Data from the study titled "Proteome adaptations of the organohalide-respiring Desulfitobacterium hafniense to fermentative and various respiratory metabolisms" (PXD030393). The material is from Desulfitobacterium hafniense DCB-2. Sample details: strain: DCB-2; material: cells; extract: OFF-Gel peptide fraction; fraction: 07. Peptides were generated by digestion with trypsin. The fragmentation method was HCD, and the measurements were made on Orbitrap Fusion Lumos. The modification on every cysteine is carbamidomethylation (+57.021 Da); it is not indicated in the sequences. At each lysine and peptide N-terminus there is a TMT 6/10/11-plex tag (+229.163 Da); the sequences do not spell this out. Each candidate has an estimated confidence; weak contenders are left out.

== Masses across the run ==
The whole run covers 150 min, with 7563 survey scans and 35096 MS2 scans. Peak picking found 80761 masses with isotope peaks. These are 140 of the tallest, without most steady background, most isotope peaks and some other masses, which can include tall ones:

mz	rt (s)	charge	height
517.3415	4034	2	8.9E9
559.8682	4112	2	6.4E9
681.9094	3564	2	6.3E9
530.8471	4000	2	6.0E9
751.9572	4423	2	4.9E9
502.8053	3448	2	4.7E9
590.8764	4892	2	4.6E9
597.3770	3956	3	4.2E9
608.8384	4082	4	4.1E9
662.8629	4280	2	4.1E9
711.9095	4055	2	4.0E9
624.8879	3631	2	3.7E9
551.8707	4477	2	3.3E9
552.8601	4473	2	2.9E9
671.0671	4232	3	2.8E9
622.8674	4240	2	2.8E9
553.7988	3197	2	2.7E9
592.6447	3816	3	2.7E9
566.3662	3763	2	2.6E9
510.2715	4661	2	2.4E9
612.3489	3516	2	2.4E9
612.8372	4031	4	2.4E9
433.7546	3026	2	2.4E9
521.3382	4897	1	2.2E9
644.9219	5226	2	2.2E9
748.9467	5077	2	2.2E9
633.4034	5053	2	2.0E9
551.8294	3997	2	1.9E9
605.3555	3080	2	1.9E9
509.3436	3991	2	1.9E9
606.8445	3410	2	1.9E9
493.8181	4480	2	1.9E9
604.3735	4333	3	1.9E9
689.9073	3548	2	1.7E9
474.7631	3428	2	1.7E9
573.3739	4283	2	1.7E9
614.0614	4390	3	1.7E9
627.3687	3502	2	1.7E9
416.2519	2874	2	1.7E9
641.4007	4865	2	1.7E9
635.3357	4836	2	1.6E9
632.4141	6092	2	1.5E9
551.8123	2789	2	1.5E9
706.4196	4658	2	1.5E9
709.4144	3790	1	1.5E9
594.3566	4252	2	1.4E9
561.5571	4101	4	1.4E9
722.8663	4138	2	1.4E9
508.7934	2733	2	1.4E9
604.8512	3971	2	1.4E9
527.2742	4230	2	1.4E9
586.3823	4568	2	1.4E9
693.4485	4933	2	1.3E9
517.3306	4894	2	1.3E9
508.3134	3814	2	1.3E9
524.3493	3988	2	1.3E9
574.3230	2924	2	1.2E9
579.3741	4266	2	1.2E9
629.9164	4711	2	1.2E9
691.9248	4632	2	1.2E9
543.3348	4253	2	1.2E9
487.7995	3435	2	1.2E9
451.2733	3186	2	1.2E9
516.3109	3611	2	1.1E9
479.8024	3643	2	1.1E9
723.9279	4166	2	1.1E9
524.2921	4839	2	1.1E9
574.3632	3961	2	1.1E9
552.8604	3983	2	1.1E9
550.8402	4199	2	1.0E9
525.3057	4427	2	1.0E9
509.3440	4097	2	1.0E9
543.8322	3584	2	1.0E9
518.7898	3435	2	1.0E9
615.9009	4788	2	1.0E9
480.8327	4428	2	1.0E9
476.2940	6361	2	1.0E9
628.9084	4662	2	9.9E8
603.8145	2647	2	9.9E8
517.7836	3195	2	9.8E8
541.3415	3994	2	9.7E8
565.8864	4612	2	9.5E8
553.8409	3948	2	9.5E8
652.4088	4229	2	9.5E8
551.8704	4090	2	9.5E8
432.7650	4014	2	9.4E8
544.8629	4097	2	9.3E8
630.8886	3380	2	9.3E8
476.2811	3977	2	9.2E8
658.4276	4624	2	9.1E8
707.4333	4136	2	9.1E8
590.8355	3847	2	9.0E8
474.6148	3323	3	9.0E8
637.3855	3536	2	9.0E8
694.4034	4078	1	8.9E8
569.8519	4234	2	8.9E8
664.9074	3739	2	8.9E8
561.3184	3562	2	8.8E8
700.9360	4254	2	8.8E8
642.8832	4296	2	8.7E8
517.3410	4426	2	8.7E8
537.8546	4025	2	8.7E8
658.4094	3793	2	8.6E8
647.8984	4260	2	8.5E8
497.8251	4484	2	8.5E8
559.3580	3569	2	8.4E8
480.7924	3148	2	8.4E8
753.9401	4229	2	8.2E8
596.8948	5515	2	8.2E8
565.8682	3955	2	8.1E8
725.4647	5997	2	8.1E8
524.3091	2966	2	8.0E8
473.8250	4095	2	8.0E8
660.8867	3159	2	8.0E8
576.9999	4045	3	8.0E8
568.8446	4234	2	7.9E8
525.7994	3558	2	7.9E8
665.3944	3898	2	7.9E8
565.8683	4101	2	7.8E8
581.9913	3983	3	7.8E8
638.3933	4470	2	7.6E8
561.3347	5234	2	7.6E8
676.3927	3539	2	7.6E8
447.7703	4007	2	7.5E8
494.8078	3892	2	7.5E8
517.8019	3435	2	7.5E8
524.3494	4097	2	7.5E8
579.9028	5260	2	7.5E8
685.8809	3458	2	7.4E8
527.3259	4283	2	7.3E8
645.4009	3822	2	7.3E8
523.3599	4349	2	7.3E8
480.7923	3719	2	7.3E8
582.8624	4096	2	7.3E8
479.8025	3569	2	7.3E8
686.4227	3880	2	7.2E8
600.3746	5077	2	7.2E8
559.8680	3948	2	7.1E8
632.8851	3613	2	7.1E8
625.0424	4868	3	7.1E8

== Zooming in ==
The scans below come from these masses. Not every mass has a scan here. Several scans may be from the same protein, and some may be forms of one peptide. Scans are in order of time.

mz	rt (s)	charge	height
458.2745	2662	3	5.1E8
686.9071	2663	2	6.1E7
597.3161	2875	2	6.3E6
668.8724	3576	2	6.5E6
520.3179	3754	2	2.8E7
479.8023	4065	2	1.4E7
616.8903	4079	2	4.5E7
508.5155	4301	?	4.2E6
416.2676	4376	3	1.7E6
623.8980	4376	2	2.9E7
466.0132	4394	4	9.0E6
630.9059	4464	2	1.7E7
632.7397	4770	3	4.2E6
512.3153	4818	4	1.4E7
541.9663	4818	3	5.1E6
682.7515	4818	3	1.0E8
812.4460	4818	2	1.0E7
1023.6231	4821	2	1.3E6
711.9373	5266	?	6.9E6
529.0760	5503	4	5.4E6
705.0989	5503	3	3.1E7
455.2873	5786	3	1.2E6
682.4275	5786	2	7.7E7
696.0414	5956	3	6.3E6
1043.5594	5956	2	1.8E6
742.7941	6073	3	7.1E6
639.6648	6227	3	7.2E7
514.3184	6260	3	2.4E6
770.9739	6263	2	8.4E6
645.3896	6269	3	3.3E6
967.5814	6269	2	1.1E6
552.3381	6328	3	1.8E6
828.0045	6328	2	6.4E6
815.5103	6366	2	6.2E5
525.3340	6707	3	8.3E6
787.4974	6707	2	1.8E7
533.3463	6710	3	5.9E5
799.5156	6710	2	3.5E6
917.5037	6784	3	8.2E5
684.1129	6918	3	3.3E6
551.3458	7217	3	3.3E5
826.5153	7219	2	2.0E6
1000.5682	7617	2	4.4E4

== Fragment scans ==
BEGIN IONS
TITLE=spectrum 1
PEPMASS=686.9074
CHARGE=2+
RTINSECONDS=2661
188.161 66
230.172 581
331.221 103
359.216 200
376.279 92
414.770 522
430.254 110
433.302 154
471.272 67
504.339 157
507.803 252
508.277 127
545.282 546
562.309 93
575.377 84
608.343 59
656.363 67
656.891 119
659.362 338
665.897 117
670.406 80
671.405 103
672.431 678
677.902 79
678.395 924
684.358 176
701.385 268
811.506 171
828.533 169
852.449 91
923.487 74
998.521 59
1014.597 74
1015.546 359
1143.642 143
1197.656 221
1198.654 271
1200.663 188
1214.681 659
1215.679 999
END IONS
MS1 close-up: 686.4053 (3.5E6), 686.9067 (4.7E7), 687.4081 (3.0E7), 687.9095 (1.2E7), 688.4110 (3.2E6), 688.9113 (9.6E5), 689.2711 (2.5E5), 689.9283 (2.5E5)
Suggested sequence: EADRPAAGK, 0.99
Protein: DUF1330 domain-containing protein (Dhaf_0517, B8FUT8)
What each peak is:
mz,ion
230.17,whole tag
331.22,a_1
359.22,b_1
376.28,y_1
414.77,y_6 2+
430.25,b_2
433.30,y_2
504.34,y_3
507.80,y_8 2+
545.28,b_3
575.38,y_4
672.43,y_5
677.90,p-H2O 2+
678.40,p-NH3 2+
684.36,b_4-NH3
701.39,b_4
811.51,y_6-NH3
828.53,y_6
852.45,b_6-NH3
923.49,b_7-NH3
1014.60,y_8

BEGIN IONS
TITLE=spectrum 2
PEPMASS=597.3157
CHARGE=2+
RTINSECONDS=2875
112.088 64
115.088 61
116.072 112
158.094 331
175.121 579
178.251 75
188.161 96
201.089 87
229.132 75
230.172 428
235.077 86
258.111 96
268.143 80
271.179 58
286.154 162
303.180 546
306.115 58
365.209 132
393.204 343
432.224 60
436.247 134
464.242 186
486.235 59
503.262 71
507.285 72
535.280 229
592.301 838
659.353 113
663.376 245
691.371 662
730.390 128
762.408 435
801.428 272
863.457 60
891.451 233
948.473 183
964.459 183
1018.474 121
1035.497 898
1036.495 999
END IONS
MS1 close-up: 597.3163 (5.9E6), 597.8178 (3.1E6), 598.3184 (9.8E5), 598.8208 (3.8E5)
Suggested sequence: M[Dioxidation]AAGVAEGAR, 0.90
Protein: Flavodoxin (Dhaf_0741, B8FW19)
What each peak is:
mz,ion
112.09,R-NH3 immonium
158.09,y_1-NH3
175.12,y_1
201.09,int(AE)
229.13,y_2-NH3
230.17,whole tag
258.11,int(AEG)
286.15,y_3-NH3
303.18,y_3
365.21,a_1
393.20,b_1
432.22,y_4
436.25,a_2
464.24,b_2
486.24,y_5-NH3
503.26,y_5
507.29,a_3
535.28,b_3
592.30,b_4
659.35,y_7
663.38,a_5
691.37,b_5
730.39,y_8
762.41,b_6
801.43,y_9
863.46,a_7
891.45,b_7
948.47,b_8

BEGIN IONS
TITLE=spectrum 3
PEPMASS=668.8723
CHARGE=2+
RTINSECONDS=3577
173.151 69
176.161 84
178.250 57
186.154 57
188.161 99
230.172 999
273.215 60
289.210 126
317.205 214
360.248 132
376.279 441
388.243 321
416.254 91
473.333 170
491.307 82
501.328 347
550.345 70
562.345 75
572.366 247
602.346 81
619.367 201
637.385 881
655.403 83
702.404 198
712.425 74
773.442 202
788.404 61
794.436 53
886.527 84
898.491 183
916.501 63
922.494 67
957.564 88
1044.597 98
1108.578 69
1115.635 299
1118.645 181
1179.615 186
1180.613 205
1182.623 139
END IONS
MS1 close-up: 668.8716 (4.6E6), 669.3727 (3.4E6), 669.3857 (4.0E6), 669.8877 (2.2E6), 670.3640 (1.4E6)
Suggested sequence: WQNESSK, 0.90
Protein: FHA domain containing protein (Dhaf_3848, B8FS76)
What each peak is:
mz,ion
230.17,whole tag
376.28,y_1
416.25,b_1
550.35,y_3

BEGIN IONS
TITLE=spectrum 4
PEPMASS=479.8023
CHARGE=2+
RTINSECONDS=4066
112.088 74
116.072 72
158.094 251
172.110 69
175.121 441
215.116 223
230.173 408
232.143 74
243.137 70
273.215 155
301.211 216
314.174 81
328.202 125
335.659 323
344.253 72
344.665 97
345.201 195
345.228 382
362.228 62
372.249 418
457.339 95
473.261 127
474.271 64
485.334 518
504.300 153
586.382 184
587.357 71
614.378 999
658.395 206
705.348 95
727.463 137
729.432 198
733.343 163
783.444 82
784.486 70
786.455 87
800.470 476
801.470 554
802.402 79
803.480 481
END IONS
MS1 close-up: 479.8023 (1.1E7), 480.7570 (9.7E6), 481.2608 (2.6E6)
Suggested sequence: AALELGR, 0.99
Protein: UPF0758 protein Dhaf_4352 (Dhaf_4352, B8FVF5)
What each peak is:
mz,ion
112.09,R-NH3 immonium
158.09,y_1-NH3
175.12,y_1
215.12,y_2-NH3
230.17,whole tag
232.14,y_2
243.14,int(LE)
273.22,a_1
301.21,b_1
314.17,int(ALE)
328.20,y_3-NH3
344.25,a_2
345.23,y_3
372.25,b_2
457.34,a_3
474.27,y_4
485.33,b_3
586.38,a_4
587.36,y_5
614.38,b_4
658.40,y_6
727.46,b_5
784.49,b_6

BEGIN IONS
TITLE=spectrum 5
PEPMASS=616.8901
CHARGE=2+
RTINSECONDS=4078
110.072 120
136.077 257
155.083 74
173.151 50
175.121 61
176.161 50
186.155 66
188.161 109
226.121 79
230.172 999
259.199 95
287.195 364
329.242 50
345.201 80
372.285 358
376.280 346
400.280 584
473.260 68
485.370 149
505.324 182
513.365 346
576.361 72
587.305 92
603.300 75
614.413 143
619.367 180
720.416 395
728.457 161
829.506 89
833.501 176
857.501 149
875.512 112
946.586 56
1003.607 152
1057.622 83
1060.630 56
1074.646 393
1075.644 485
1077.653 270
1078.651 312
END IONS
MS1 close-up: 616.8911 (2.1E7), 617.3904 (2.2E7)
Suggested sequence: GLITNEK, 0.99
Protein: Manganese transport regulator (Dhaf_1581, B8FPA6)
What each peak is:
mz,ion
230.17,whole tag
259.20,a_1
287.20,b_1
372.29,a_2
376.28,y_1
400.28,b_2
485.37,a_3
505.32,y_2
513.37,b_3
614.41,b_4
619.37,y_3
720.42,y_4
728.46,b_5
829.51,a_6
833.50,y_5
857.50,b_6
946.59,y_6

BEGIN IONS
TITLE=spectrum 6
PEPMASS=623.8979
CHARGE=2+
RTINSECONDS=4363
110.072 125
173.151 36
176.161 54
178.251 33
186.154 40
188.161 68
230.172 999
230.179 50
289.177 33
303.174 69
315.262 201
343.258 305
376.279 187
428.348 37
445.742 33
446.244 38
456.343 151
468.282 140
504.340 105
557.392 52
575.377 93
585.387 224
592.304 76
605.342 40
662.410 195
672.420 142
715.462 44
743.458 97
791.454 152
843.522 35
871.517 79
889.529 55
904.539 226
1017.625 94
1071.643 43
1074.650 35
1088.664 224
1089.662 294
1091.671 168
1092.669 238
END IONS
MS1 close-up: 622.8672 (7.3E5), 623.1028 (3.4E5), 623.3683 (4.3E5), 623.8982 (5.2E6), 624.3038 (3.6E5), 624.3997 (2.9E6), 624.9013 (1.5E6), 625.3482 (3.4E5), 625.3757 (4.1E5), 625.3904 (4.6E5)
Suggested sequence: LLESAQK, 0.99
Protein: Glucose-1-phosphate thymidylyltransferase (Dhaf_4472, B8FWH6)
What each peak is:
mz,ion
230.17,whole tag
315.26,a_1
343.26,b_1
376.28,y_1
428.35,a_2
456.34,b_2
504.34,y_2
557.39,a_3
575.38,y_3
585.39,b_3
662.41,y_4
672.42,b_4
715.46,a_5
743.46,b_5
791.45,y_5
843.52,a_6
871.52,b_6
904.54,y_6

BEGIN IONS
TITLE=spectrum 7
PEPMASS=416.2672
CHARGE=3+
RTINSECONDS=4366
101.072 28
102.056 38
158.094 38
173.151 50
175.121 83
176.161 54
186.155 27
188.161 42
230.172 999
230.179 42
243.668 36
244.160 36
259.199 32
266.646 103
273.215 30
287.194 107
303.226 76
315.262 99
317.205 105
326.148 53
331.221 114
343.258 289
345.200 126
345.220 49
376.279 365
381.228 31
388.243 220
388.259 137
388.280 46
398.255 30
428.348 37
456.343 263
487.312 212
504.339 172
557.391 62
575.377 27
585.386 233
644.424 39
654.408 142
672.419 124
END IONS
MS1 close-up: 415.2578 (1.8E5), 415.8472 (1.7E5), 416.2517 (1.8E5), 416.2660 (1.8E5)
Same neutral mass as scan 6, in a different charge state and at about the same time. Recurring here: that scan's b_1, b_2, b_3, b_4, y_1, y_2 and y_3.
Suggested sequence: LLESAQK, 0.99
Protein: Glucose-1-phosphate thymidylyltransferase (Dhaf_4472, B8FWH6)
What each peak is:
mz,ion
101.07,Q immonium
102.06,E immonium
230.17,whole tag
244.16,y_2-NH3 2+
315.26,a_1
343.26,b_1
376.28,y_1
428.35,a_2
456.34,b_2
487.31,y_2-NH3
504.34,y_2
557.39,a_3
575.38,y_3
585.39,b_3
644.42,a_4
654.41,b_4-H2O
672.42,b_4

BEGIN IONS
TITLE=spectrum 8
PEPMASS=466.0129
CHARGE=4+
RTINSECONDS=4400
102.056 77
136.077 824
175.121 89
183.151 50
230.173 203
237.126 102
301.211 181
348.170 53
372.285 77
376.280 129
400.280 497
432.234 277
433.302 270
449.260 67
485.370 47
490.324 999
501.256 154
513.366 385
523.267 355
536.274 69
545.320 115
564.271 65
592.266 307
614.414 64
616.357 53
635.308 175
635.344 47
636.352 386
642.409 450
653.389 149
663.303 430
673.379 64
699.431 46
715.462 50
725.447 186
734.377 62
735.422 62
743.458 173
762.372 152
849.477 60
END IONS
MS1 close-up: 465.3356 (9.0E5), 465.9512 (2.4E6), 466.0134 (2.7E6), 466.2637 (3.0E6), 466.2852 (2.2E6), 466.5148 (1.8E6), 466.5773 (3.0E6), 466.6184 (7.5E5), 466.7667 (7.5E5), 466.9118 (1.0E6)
Suggested sequence: SDLAGEPLTLVHSHR, 0.90
Protein: Glutamyl-tRNA(Gln) amidotransferase subunit A (gatA, B8FXM3)
What each peak is:
mz,ion
102.06,E immonium
175.12,y_1
230.17,whole tag
432.23,b_2
536.27,y_4
545.32,b_3
616.36,b_4
635.34,y_5
673.38,b_5
849.48,y_7
Probably co-isolated: AVIETYGGK [z=3] - y_1 376.28, b_2 400.28, y_2 433.30, y_3 490.32, b_3 513.37, b_4 642.41, y_4 653.39, b_5 743.46

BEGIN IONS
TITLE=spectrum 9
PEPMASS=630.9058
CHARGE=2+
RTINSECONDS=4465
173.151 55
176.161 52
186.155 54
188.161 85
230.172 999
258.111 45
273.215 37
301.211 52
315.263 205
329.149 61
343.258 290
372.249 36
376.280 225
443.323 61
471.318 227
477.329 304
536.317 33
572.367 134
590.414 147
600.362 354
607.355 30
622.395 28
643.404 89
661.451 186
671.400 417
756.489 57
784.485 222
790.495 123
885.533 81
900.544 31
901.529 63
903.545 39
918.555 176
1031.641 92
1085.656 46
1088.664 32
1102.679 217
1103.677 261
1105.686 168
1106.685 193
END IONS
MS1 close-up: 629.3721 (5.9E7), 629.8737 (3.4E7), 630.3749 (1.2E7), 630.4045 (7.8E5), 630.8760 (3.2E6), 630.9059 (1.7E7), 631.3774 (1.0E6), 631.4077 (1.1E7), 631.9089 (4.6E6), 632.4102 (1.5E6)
Suggested sequence: LQEAITK, 0.99
Protein: Glutamyl-tRNA(Gln) amidotransferase subunit A (gatA, B8FXM3)
What each peak is:
mz,ion
230.17,whole tag
258.11,int(QE)
315.26,a_1
329.15,int(QEA)
343.26,b_1
376.28,y_1
443.32,a_2
471.32,b_2
477.33,y_2
572.37,a_3
590.41,y_3
600.36,b_3
622.40,p-NH3 2+
643.40,a_4
661.45,y_4
671.40,b_4
756.49,a_5
784.49,b_5
790.50,y_5
885.53,b_6
900.54,y_6-H2O
901.53,y_6-NH3
918.56,y_6

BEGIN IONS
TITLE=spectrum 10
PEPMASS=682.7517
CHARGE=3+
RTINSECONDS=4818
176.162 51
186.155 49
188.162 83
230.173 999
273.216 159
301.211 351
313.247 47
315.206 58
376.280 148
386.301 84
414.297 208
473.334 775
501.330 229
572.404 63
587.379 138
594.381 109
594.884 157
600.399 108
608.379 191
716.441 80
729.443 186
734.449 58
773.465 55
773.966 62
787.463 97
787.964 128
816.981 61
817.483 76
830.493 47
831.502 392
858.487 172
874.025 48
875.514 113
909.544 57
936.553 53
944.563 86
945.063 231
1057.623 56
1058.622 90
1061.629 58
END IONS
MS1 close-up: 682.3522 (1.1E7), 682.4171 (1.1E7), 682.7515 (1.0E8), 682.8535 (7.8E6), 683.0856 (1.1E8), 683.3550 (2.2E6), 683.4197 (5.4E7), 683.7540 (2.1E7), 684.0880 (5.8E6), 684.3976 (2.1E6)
Suggested sequence: AISVEEKPFNPK, 0.99
Protein: Glucose-1-phosphate thymidylyltransferase (Dhaf_4472, B8FWH6)
What each peak is:
mz,ion
230.17,whole tag
273.22,a_1
301.21,b_1
376.28,y_1
386.30,a_2
414.30,b_2
473.33,y_2
501.33,b_3
572.40,a_4
587.38,y_3
594.88,y_6 2+
600.40,b_4
608.38,b_7 2+
716.44,y_4-H2O
729.44,b_5
734.45,y_4
773.47,y_9 2+
773.97,y_9 2+ 13C
787.46,b_10 2+
787.96,b_10 2+ 13C
816.98,y_10 2+
817.48,y_10 2+ 13C
830.49,a_6
831.50,y_5
858.49,b_6

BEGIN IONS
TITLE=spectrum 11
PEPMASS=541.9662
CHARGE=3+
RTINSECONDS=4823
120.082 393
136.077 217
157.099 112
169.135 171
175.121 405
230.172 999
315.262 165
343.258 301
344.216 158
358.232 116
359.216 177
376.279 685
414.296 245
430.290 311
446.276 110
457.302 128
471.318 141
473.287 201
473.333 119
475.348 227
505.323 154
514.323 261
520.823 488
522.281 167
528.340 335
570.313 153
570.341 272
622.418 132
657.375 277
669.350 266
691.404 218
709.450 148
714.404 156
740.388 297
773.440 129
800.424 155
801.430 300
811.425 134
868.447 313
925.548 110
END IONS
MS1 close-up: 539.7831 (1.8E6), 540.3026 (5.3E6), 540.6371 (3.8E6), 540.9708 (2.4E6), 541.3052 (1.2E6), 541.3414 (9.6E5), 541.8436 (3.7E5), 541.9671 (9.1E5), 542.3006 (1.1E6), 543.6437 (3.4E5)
Suggested sequence: EYFAAGVSPGVAAR, 0.99
Protein: Glutamyl-tRNA(Gln) amidotransferase subunit A (gatA, B8FXM3)
What each peak is:
mz,ion
120.08,F immonium
136.08,Y immonium
175.12,y_1
230.17,whole tag
359.22,b_1
473.29,y_5
522.28,b_2
570.34,y_6
657.38,y_7
669.35,b_3
740.39,b_4
811.43,b_5
868.45,b_6

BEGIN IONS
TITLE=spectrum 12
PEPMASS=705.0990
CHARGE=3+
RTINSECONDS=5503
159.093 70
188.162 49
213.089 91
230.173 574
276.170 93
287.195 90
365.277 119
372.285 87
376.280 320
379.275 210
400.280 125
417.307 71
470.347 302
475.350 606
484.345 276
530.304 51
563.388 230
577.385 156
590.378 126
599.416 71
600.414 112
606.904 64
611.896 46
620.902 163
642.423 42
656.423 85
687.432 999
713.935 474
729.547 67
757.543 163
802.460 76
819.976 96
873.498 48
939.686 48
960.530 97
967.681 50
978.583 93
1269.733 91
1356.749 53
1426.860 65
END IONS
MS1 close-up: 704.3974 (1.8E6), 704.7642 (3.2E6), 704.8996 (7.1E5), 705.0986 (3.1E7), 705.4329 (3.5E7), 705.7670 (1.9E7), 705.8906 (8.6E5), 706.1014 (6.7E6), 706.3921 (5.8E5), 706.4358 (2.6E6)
Suggested sequence: GLKPLWSADPDVK, 0.99
Protein: DUF1330 domain-containing protein (Dhaf_0517, B8FUT8)
What each peak is:
mz,ion
159.09,W immonium
213.09,int(DP)
230.17,whole tag
287.20,b_1
372.29,a_2
376.28,y_1
379.28,b_3 2+
400.28,b_2
475.35,y_2
484.35,b_5 2+
577.39,b_6 2+
590.38,y_3
611.90,b_7-H2O 2+
620.90,b_7 2+
656.42,b_8 2+
687.43,y_4
713.94,b_9 2+
729.55,a_3
757.54,b_3
802.46,y_5
819.98,b_11 2+
873.50,y_6
939.69,a_5
960.53,y_7
967.68,b_5
1356.75,y_10
1426.86,b_9

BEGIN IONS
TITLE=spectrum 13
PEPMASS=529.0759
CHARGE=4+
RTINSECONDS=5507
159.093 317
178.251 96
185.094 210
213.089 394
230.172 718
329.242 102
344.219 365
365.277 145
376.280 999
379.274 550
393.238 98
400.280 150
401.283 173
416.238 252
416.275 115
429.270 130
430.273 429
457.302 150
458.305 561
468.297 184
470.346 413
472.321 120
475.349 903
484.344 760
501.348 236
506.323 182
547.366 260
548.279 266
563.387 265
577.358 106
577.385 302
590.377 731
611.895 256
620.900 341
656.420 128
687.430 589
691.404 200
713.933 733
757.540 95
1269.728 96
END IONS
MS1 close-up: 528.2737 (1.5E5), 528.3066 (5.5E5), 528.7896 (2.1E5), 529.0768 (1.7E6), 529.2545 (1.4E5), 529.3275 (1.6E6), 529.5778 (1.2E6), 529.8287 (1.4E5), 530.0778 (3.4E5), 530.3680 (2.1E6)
Same neutral mass as scan 12, in a different charge state and at about the same time. Shared peaks include that scan's b_6 2+, b_7 2+, b_8 2+, b_9 2+, y_1, y_2, y_3 and y_4.
Suggested sequence: GLKPLWSADPDVK, 0.99
Protein: DUF1330 domain-containing protein (Dhaf_0517, B8FUT8)
What each peak is:
mz,ion
159.09,W immonium
185.09,int(DP-CO)
213.09,int(DP)
230.17,whole tag
344.22,y_4 2+
376.28,y_1
379.27,b_3 2+
400.28,b_2
475.35,y_2
484.34,b_5 2+
577.39,b_6 2+
590.38,y_3
611.90,b_7-H2O 2+
620.90,b_7 2+
656.42,b_8 2+
687.43,y_4
713.93,b_9 2+
757.54,b_3

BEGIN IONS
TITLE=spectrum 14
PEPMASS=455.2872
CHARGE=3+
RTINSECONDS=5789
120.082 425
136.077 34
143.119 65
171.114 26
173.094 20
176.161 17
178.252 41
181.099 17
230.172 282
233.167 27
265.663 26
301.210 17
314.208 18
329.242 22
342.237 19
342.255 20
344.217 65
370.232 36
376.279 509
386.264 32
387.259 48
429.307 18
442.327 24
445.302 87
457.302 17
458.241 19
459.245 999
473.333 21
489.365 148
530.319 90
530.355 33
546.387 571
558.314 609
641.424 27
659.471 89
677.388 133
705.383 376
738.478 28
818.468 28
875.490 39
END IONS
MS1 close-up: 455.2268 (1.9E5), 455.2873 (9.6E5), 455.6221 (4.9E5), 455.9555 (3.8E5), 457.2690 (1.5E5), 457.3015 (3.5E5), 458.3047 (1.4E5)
Suggested sequence: NDVFLGLK, 0.99
Protein: DUF1330 domain-containing protein (Dhaf_0517, B8FUT8)
What each peak is:
mz,ion
120.08,F immonium
143.12,int(LG-CO)
171.11,int(LG)
230.17,whole tag
344.22,b_1
376.28,y_1
459.25,b_2
489.37,y_2
530.32,a_3
546.39,y_3
558.31,b_3
659.47,y_4
677.39,a_4
705.38,b_4
818.47,b_5
875.49,b_6

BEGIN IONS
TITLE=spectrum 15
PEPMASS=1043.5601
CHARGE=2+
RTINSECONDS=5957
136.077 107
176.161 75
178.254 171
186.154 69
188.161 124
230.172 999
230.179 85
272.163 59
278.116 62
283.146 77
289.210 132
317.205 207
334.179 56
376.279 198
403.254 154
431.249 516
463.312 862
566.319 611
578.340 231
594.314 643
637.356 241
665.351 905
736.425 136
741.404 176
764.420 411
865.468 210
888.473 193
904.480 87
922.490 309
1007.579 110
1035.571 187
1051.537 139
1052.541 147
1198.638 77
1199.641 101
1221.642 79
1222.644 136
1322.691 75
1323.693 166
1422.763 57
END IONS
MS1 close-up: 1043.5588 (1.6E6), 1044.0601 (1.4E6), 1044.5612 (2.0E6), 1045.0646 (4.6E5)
Suggested sequence: SNYAVTGLYFYDSK, 0.99
Protein: Glucose-1-phosphate thymidylyltransferase (Dhaf_4472, B8FWH6)
What each peak is:
mz,ion
136.08,Y immonium
230.17,whole tag
272.16,int(AVT)
278.12,int(NY)
289.21,a_1
317.21,b_1
334.18,int(YAV)
376.28,y_1
403.25,a_2
431.25,b_2
463.31,y_2
566.32,a_3
578.34,y_3
594.31,b_3
637.36,a_4
665.35,b_4
736.43,a_5
741.40,y_4
764.42,b_5
865.47,b_6
888.47,y_5
904.48,b_7-H2O
922.49,b_7
1007.58,a_8
1035.57,b_8
1051.54,y_6
1052.54,y_6 13C
1198.64,b_9
1199.64,b_9 13C
1221.64,y_8
1322.69,y_9

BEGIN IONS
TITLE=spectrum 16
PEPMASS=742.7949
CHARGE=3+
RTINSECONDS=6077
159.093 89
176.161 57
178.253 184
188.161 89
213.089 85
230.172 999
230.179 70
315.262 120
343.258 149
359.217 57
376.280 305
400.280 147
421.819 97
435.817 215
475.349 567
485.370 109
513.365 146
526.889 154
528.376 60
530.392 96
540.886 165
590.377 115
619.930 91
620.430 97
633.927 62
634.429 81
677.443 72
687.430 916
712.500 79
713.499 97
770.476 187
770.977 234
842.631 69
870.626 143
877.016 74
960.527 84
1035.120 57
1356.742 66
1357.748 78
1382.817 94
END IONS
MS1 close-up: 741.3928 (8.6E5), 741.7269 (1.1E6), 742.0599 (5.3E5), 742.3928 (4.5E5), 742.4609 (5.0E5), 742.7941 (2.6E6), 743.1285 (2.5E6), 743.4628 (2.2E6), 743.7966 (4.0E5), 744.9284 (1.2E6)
Compared with scan 12, this peptide measures about 113.09 Da heavier. Recurring here: that scan's y_1, y_2, y_3, y_4, y_7 and y_10. Shifted by that mass, divided by the ion's charge: scan 12's b_1 to 400.28 (b_2 here), b_2 to 513.37 (b_3 here), b_3 to 870.63 (b_4 here), b_3 2+ to 435.82 (b_4 2+ here), b_5 2+ to 540.89 (b_6 2+ here).
Suggested sequence: LGLKPLWSADPDVK, 0.99
Protein: DUF1330 domain-containing protein (Dhaf_0517, B8FUT8)
What each peak is:
mz,ion
159.09,W immonium
213.09,int(DP)
230.17,whole tag
315.26,a_1
343.26,b_1
376.28,y_1
400.28,b_2
435.82,b_4 2+
475.35,y_2
485.37,a_3
513.37,b_3
528.38,int(GLK)
540.89,b_6 2+
590.38,y_3
633.93,b_7 2+
634.43,b_7 2+ 13C
677.44,b_8 2+
687.43,y_4
770.48,b_10 2+
770.98,b_10 2+ 13C
842.63,a_4
870.63,b_4
960.53,y_7
1356.74,y_10
1357.75,y_10 13C

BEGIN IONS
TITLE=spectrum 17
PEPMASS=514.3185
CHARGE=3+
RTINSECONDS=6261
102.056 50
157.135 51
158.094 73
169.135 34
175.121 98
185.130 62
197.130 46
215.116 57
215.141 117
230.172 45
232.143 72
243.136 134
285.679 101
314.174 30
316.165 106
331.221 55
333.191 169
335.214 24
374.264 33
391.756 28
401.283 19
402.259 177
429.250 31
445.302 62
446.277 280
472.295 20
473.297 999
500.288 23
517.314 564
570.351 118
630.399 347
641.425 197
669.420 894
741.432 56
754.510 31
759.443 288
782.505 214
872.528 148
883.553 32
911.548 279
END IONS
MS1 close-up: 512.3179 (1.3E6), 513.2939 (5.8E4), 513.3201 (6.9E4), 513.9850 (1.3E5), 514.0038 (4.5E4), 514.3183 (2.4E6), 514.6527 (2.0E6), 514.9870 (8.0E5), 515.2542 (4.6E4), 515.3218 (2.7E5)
Suggested sequence: TAAPVLEIALTGR, 0.99
Protein: DNA mismatch repair protein MutS (mutS, B8FWE9)
What each peak is:
mz,ion
102.06,E immonium
157.14,int(IA-CO)
158.09,y_1-NH3
169.14,int(PV-CO)
175.12,y_1
185.13,int(IA)
197.13,int(PV)
215.12,y_2-NH3
215.14,int(LT)
230.17,whole tag
232.14,y_2
243.14,int(LE)
314.17,int(EIA)
316.17,y_3-NH3
331.22,b_1
333.19,y_3
374.26,a_2
402.26,b_2
429.25,y_4-NH3
445.30,a_3
446.28,y_4
473.30,b_3
500.29,y_5-NH3
517.31,y_5
570.35,b_4
630.40,y_6
641.43,a_5
669.42,b_5
741.43,y_7-H2O
754.51,a_6
759.44,y_7
782.51,b_6
872.53,y_8
883.55,a_7
911.55,b_7

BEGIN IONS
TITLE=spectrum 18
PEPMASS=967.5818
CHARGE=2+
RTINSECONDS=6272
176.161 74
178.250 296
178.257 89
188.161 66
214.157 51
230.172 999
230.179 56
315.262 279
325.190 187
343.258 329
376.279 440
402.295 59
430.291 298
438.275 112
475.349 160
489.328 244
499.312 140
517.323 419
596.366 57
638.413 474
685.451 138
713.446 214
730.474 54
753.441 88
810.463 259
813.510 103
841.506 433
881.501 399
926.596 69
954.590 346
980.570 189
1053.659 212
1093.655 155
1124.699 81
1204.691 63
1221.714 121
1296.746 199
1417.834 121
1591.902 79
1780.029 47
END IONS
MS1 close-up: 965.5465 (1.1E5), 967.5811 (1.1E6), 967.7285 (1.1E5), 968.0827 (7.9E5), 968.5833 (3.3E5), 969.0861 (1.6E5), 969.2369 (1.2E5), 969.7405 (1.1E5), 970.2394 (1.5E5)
Suggested sequence: ISSPVQLVAGDYVK, 0.99
Protein: FHA domain containing protein (Dhaf_3848, B8FS76)
What each peak is:
mz,ion
230.17,whole tag
315.26,a_1
325.19,int(PVQ)
343.26,b_1
376.28,y_1
402.30,a_2
430.29,b_2
438.28,int(PVQL)
475.35,y_2
489.33,a_3
499.31,b_3-H2O
517.32,b_3
596.37,b_4-H2O
638.41,y_3
685.45,a_5
713.45,b_5
753.44,y_4
810.46,y_5
813.51,a_6
841.51,b_6
881.50,y_6
926.60,a_7
954.59,b_7
980.57,y_7
1053.66,b_8
1093.66,y_8
1124.70,b_9
1204.69,y_9-NH3
1221.71,y_9
1296.75,b_11
1417.83,y_11
1591.90,y_13

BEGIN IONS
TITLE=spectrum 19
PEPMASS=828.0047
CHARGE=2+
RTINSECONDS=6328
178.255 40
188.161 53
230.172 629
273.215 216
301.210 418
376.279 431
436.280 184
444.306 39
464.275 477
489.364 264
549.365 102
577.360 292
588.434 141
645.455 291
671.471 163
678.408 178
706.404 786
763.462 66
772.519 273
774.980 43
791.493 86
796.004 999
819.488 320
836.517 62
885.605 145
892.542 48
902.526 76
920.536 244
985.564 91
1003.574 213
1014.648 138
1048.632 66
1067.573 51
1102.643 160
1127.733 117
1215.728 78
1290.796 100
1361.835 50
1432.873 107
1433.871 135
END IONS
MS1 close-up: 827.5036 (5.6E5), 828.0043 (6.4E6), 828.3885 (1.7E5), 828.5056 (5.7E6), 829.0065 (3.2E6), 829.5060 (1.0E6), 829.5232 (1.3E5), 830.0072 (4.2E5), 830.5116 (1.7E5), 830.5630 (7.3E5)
Suggested sequence: AYLEITM[Oxidation]VIK, 0.99
Protein: DUF1330 domain-containing protein (Dhaf_0517, B8FUT8)
What each peak is:
mz,ion
230.17,whole tag
273.22,a_1
301.21,b_1
376.28,y_1
436.28,a_2
464.28,b_2
489.36,y_2
549.37,a_3
577.36,b_3
588.43,y_3
671.47,y_4-CH4SO
678.41,a_4
706.40,b_4
772.52,y_5-CH4SO
791.49,a_5
796.00,p-CH4SO 2+
819.49,b_5
836.52,y_5
885.61,y_6-CH4SO
892.54,a_6
902.53,b_6-H2O
920.54,b_6
1003.57,b_7-CH4SO
1014.65,y_7-CH4SO
1067.57,b_7
1102.64,b_8-CH4SO
1127.73,y_8-CH4SO
1215.73,b_9-CH4SO
1290.80,y_9-CH4SO

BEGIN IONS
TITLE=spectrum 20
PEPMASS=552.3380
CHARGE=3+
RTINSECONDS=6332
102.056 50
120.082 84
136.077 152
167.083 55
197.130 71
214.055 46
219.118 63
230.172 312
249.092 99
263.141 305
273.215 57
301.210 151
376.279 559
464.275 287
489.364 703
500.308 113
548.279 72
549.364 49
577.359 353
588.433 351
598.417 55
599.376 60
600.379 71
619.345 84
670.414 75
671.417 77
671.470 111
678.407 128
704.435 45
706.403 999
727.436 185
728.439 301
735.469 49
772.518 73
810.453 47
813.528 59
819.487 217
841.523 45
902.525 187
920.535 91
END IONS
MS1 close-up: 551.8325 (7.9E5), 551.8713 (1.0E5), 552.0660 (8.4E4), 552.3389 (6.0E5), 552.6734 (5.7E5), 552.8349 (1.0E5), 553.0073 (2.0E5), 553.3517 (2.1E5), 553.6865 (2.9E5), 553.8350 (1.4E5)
Same neutral mass as scan 19, in a different charge state and at about the same time. Shared peaks include that scan's b_2, b_3, b_4, b_5, b_6, y_1, y_2 and y_3.
Suggested sequence: AYLEITM[Oxidation]VIK, 0.99
Protein: DUF1330 domain-containing protein (Dhaf_0517, B8FUT8)
What each peak is:
mz,ion
102.06,E immonium
136.08,Y immonium
230.17,whole tag
249.09,int(TM[Oxidation])
273.22,a_1
301.21,b_1
376.28,y_1
464.28,b_2
489.36,y_2
549.36,a_3
577.36,b_3
588.43,y_3
671.47,y_4-CH4SO
678.41,a_4
706.40,b_4
735.47,y_4
772.52,y_5-CH4SO
819.49,b_5
902.53,b_6-H2O
920.54,b_6

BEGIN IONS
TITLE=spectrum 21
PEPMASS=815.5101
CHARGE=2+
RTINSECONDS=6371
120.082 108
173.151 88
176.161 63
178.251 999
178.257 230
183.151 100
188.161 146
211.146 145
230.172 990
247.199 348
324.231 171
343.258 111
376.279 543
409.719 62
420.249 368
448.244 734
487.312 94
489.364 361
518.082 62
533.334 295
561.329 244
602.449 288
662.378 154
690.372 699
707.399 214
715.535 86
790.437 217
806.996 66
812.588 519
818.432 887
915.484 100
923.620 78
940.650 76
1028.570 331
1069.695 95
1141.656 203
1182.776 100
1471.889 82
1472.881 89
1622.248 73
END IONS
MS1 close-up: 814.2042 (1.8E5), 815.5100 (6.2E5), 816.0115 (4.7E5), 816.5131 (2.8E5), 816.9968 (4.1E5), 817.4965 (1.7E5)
Suggested sequence: W[Dioxidation]IEQPLLLK, 0.90
Protein: DNA mismatch repair protein MutS (mutS, B8FWE9)
What each peak is:
mz,ion
183.15,int(PL-CO)
211.15,int(PL)
230.17,whole tag
324.23,int(PLL)
376.28,y_1
420.25,a_1
448.24,b_1
489.36,y_2
533.33,a_2
561.33,b_2
602.45,y_3
662.38,a_3
690.37,b_3
715.54,y_4
790.44,a_4
807.00,p-NH3 2+
812.59,y_5
818.43,b_4
915.48,b_5
923.62,y_6-NH3
940.65,y_6
1028.57,b_6
1069.70,y_7
1141.66,b_7
1182.78,y_8

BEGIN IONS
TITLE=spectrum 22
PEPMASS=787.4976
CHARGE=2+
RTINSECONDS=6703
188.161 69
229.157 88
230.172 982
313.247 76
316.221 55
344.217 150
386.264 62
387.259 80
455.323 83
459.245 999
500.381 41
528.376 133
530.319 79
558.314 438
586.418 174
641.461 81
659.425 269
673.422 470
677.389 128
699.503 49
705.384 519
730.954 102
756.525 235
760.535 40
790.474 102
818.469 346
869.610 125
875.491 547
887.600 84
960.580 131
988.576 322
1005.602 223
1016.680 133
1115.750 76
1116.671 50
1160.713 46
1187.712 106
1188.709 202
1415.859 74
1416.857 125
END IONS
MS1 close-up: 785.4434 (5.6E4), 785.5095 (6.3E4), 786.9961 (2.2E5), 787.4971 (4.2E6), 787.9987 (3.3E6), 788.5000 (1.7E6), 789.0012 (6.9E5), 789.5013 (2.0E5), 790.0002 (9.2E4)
Against scan 14, the neutral mass is about 210.14 Da heavier. Shared peaks include that scan's b_1, b_2, b_3, b_4, b_5 and b_6. Moved by the same mass: scan 14's y_1 to 586.42 (y_3 here), y_2 to 699.50 (y_4 here), y_3 to 756.53 (y_5 here), y_4 to 869.61 (y_6 here).
Suggested sequence: NDVFLGLKPL, 0.99
Protein: DUF1330 domain-containing protein (Dhaf_0517, B8FUT8)
What each peak is:
mz,ion
229.16,y_2
230.17,whole tag
316.22,a_1
344.22,b_1
455.32,int(KP)
459.25,b_2
528.38,int(GLK)
530.32,a_3
558.31,b_3
586.42,y_3
641.46,int(LGLK)
673.42,b_8 2+
677.39,a_4
699.50,y_4
705.38,b_4
756.53,y_5
790.47,a_5
818.47,b_5
869.61,y_6
875.49,b_6
960.58,a_7
988.58,b_7
1016.68,y_7
1115.75,y_8

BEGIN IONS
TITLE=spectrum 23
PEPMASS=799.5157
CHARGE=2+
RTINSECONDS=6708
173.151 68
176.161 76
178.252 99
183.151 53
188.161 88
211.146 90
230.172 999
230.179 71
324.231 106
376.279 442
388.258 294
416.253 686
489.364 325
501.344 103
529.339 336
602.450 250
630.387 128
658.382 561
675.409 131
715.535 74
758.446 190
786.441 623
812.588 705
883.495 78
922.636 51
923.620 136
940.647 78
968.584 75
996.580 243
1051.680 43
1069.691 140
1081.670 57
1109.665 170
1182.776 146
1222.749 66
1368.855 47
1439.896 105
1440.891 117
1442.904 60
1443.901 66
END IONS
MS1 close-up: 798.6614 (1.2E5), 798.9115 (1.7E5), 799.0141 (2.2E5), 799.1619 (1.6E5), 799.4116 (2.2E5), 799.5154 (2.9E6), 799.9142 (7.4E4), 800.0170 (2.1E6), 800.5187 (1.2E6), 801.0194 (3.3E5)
Against scan 21, this peptide measures about 31.99 Da lighter. Recurring here: that scan's y_1, y_2, y_3, y_4, y_5, y_6, y_7 and y_8. Shifted by that mass: that scan's b_1 to 416.25, b_2 to 529.34, b_3 to 658.38, b_4 to 786.44, b_5 to 883.50.
Suggested sequence: WIEQPLLLK, 0.99
Protein: DNA mismatch repair protein MutS (mutS, B8FWE9)
What each peak is:
mz,ion
183.15,int(PL-CO)
211.15,int(PL)
230.17,whole tag
324.23,int(PLL)
376.28,y_1
388.26,a_1
416.25,b_1
489.36,y_2
501.34,a_2
529.34,b_2
602.45,y_3
630.39,a_3
658.38,b_3
715.54,y_4
758.45,a_4
786.44,b_4
812.59,y_5
883.50,b_5
923.62,y_6-NH3
940.65,y_6
968.58,a_6
996.58,b_6
1051.68,y_7-H2O
1069.69,y_7
1081.67,a_7
1109.67,b_7
1182.78,y_8
1222.75,b_8

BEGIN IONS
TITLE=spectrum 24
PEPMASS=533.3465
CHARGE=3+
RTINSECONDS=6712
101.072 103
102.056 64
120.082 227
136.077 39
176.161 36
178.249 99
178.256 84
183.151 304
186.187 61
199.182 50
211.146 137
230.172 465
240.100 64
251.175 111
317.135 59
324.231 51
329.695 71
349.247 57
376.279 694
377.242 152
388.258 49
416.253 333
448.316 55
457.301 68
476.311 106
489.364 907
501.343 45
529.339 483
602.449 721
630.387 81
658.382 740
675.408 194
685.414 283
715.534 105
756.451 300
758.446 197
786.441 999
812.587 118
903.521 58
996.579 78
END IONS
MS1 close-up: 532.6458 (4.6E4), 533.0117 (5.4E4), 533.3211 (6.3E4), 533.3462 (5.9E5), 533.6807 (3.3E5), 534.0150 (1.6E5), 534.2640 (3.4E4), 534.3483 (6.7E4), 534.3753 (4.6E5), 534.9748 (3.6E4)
Same neutral mass as scan 23, at another charge and at about the same time. Recurring here: scan 23's b_3, b_4, b_6, y_1, y_2, y_3, y_4 and y_5.
Suggested sequence: WIEQPLLLK, 0.99
Protein: DNA mismatch repair protein MutS (mutS, B8FWE9)
What each peak is:
mz,ion
101.07,Q immonium
102.06,E immonium
183.15,int(PL-CO)
211.15,int(PL)
230.17,whole tag
324.23,int(PLL)
376.28,y_1
388.26,a_1
416.25,b_1
489.36,y_2
501.34,a_2
529.34,b_2
602.45,y_3
630.39,a_3
658.38,b_3
715.53,y_4
758.45,a_4
786.44,b_4
812.59,y_5
996.58,b_6

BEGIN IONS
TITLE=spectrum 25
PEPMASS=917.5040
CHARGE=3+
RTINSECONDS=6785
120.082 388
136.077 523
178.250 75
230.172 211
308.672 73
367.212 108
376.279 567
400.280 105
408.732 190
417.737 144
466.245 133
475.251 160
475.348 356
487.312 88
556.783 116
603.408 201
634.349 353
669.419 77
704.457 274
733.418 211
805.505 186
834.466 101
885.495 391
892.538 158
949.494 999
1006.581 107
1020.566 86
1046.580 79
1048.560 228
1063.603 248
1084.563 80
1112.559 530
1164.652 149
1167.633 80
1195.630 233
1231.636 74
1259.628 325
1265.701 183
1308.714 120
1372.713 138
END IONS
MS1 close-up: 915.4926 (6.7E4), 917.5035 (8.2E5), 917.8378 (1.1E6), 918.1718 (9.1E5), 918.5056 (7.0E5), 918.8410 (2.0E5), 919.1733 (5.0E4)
Suggested sequence: GISM[Oxidation]VTDYFLITTGNSTTQVK, 0.99
Protein: Ribosomal silencing factor RsfS (rsfS, B8FUR4)
What each peak is:
mz,ion
120.08,F immonium
136.08,Y immonium
230.17,whole tag
376.28,y_1
400.28,b_2
475.35,y_2
487.31,b_3
603.41,y_3
634.35,b_4
669.42,b_5-CH4SO
704.46,y_4
733.42,b_5
805.51,y_5
834.47,b_6
885.50,b_7-CH4SO
892.54,y_6
949.49,b_7
1006.58,y_7
1046.58,y_8-NH3
1048.56,b_8-CH4SO
1063.60,y_8
1084.56,a_8
1112.56,b_8
1164.65,y_9
1195.63,b_9-CH4SO
1231.64,a_9
1259.63,b_9
1265.70,y_10
1308.71,b_10-CH4SO
1372.71,b_10

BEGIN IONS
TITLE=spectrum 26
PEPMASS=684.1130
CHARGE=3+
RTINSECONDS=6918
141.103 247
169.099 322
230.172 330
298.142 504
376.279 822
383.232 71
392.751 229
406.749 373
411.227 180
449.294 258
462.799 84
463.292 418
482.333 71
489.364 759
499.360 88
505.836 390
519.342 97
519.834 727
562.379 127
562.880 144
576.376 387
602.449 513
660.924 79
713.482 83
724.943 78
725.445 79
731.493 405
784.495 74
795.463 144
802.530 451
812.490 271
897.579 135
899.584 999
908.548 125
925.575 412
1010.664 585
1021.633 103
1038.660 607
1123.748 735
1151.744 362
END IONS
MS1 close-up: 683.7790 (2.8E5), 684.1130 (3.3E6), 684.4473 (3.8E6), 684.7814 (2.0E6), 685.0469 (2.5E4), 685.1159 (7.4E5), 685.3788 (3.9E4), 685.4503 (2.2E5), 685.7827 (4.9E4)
Suggested sequence: IRPSELLLPAELLK, 0.99
Protein: DNA mismatch repair protein MutS (mutS, B8FWE9)
What each peak is:
mz,ion
141.10,int(PA-CO)
169.10,int(PA)
230.17,whole tag
298.14,int(PAE)
376.28,y_1
406.75,b_5 2+
411.23,int(LPAE)
463.29,b_6 2+
482.33,b_2-NH3
489.36,y_2
499.36,b_2
519.83,b_7 2+
576.38,b_8 2+
602.45,y_3
713.48,y_4-H2O
724.94,b_11 2+
725.45,b_11 2+ 13C
731.49,y_4
784.50,a_5
795.46,b_5-NH3
802.53,y_5
812.49,b_5
897.58,a_6
899.58,y_6
908.55,b_6-NH3
925.58,b_6
1010.66,a_7
1021.63,b_7-NH3
1038.66,b_7
1123.75,a_8
1151.74,b_8

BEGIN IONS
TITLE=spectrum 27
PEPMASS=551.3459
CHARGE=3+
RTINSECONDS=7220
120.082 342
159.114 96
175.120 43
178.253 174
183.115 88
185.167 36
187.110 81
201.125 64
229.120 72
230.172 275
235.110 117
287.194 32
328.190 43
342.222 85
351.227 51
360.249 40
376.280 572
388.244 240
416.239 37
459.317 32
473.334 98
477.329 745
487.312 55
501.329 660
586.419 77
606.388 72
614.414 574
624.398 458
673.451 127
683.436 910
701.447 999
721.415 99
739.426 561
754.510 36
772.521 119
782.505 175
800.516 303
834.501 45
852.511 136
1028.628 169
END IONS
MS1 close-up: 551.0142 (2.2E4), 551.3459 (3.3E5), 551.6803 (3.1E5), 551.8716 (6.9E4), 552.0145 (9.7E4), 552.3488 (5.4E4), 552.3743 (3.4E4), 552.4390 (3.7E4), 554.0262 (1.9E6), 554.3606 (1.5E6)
Suggested sequence: GTLLSVLDFTK, 0.99
Protein: DNA mismatch repair protein MutS (mutS, B8FWE9)
What each peak is:
mz,ion
120.08,F immonium
159.11,int(SV-CO)
183.12,int(LS-H2O)
187.11,int(SV)
201.13,int(LS)
229.12,int(LD)
230.17,whole tag
287.19,b_1
328.19,int(VLD)
360.25,a_2
376.28,y_1
388.24,b_2
459.32,y_2-H2O
473.33,a_3
477.33,y_2
501.33,b_3
586.42,a_4
606.39,y_3-H2O
614.41,b_4
624.40,y_3
673.45,a_5
683.44,b_5-H2O
701.45,b_5
721.42,y_4-H2O
739.43,y_4
772.52,a_6
782.51,b_6-H2O
800.52,b_6
834.50,y_5-H2O
852.51,y_5
1028.63,b_8

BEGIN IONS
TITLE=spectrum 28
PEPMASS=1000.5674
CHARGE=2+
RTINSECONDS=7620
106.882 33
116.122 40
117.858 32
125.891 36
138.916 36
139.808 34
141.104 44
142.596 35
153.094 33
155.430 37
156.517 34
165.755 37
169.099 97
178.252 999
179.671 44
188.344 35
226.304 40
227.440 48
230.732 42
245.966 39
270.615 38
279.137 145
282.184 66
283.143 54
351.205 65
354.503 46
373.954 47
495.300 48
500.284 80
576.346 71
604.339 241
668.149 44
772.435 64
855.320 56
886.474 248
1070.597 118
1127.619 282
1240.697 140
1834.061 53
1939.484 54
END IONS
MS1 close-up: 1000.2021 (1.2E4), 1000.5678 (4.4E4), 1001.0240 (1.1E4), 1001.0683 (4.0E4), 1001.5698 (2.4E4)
Suggested sequence: CTLPANLAGLPALSLPY, 0.90
Protein: Glutamyl-tRNA(Gln) amidotransferase subunit A (gatA, B8FXM3)
What each peak is:
mz,ion
279.14,y_2
282.18,int(LPA)
283.14,int(PAN)
576.35,a_3
604.34,b_3
772.44,b_5
886.47,b_6
1070.60,b_8
1127.62,b_9
1240.70,b_10

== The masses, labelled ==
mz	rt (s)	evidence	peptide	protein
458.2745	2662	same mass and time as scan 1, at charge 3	EADRPAAGK	DUF1330 domain-containing protein (B8FUT8)
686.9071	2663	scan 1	EADRPAAGK	DUF1330 domain-containing protein (B8FUT8)
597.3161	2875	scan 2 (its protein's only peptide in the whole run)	M[Dioxidation]AAGVAEGAR	Flavodoxin (B8FW19) (rests on one peptide)
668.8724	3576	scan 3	WQNESSK	FHA domain containing protein (B8FS76)
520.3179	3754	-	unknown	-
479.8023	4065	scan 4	AALELGR	Dhaf_4352
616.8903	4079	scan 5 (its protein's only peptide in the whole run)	GLITNEK	Manganese transport regulator (B8FPA6) (rests on one peptide)
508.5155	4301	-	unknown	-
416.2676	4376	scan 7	LLESAQK	Glucose-1-phosphate thymidylyltransferase (B8FWH6)
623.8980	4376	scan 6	LLESAQK	Glucose-1-phosphate thymidylyltransferase (B8FWH6)
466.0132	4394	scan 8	SDLAGEPLTLVHSHR	gatA
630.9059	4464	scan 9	LQEAITK	gatA
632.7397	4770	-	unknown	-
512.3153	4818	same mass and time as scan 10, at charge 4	AISVEEKPFNPK	Glucose-1-phosphate thymidylyltransferase (B8FWH6)
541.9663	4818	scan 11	EYFAAGVSPGVAAR	gatA
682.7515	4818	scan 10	AISVEEKPFNPK	Glucose-1-phosphate thymidylyltransferase (B8FWH6)
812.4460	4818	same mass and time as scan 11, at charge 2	EYFAAGVSPGVAAR	gatA
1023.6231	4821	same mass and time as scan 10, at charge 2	AISVEEKPFNPK	Glucose-1-phosphate thymidylyltransferase (B8FWH6)
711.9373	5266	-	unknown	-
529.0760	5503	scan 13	GLKPLWSADPDVK	DUF1330 domain-containing protein (B8FUT8)
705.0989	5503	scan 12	GLKPLWSADPDVK	DUF1330 domain-containing protein (B8FUT8)
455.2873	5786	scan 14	NDVFLGLK	DUF1330 domain-containing protein (B8FUT8)
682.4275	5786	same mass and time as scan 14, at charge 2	NDVFLGLK	DUF1330 domain-containing protein (B8FUT8)
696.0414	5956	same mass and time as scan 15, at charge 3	SNYAVTGLYFYDSK	Glucose-1-phosphate thymidylyltransferase (B8FWH6)
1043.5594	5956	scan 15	SNYAVTGLYFYDSK	Glucose-1-phosphate thymidylyltransferase (B8FWH6)
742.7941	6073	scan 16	LGLKPLWSADPDVK	DUF1330 domain-containing protein (B8FUT8)
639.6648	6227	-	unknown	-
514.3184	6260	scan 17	TAAPVLEIALTGR	mutS
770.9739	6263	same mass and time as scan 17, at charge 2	TAAPVLEIALTGR	mutS
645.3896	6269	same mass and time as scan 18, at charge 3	ISSPVQLVAGDYVK	FHA domain containing protein (B8FS76)
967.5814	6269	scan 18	ISSPVQLVAGDYVK	FHA domain containing protein (B8FS76)
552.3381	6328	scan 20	AYLEITM[Oxidation]VIK	DUF1330 domain-containing protein (B8FUT8)
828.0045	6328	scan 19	AYLEITM[Oxidation]VIK	DUF1330 domain-containing protein (B8FUT8)
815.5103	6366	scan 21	W[Dioxidation]IEQPLLLK	mutS
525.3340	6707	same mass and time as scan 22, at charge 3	NDVFLGLKPL	DUF1330 domain-containing protein (B8FUT8)
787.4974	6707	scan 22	NDVFLGLKPL	DUF1330 domain-containing protein (B8FUT8)
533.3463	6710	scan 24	WIEQPLLLK	mutS
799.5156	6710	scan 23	WIEQPLLLK	mutS
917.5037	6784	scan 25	GISM[Oxidation]VTDYFLITTGNSTTQVK	rsfS
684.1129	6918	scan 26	IRPSELLLPAELLK	mutS
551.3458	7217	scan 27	GTLLSVLDFTK	mutS
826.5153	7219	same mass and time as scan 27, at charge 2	GTLLSVLDFTK	mutS
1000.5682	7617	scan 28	CTLPANLAGLPALSLPY	gatA

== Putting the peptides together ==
- Scans 1, 12, 13, 14, 16, 19, 20 and 22: 6 peptides of DUF1330 domain-containing protein (Dhaf_0517, B8FUT8). These scans cover residues 5-23 and 74-91 of its 96 residues.
- Scans 3 and 18: 2 peptides of FHA domain containing protein (Dhaf_3848, B8FS76). These scans cover residues 118-131 and 142-148 of its 149 residues.
- Scans 6, 7, 10 and 15: 3 peptides of Glucose-1-phosphate thymidylyltransferase (Dhaf_4472, B8FWH6). These scans cover residues 154-179 and 266-272 of its 292 residues.
- Scans 8, 9, 11 and 28: 4 peptides of Glutamyl-tRNA(Gln) amidotransferase subunit A (gatA, B8FXM3). These scans cover residues 269-289 and 414-445 of its 491 residues.
- Scans 17, 21, 23, 24, 26 and 27: 4 peptides of DNA mismatch repair protein MutS (mutS, B8FWE9). These scans cover residues 38-50, 162-175, 272-282 and 293-301 of its 850 residues.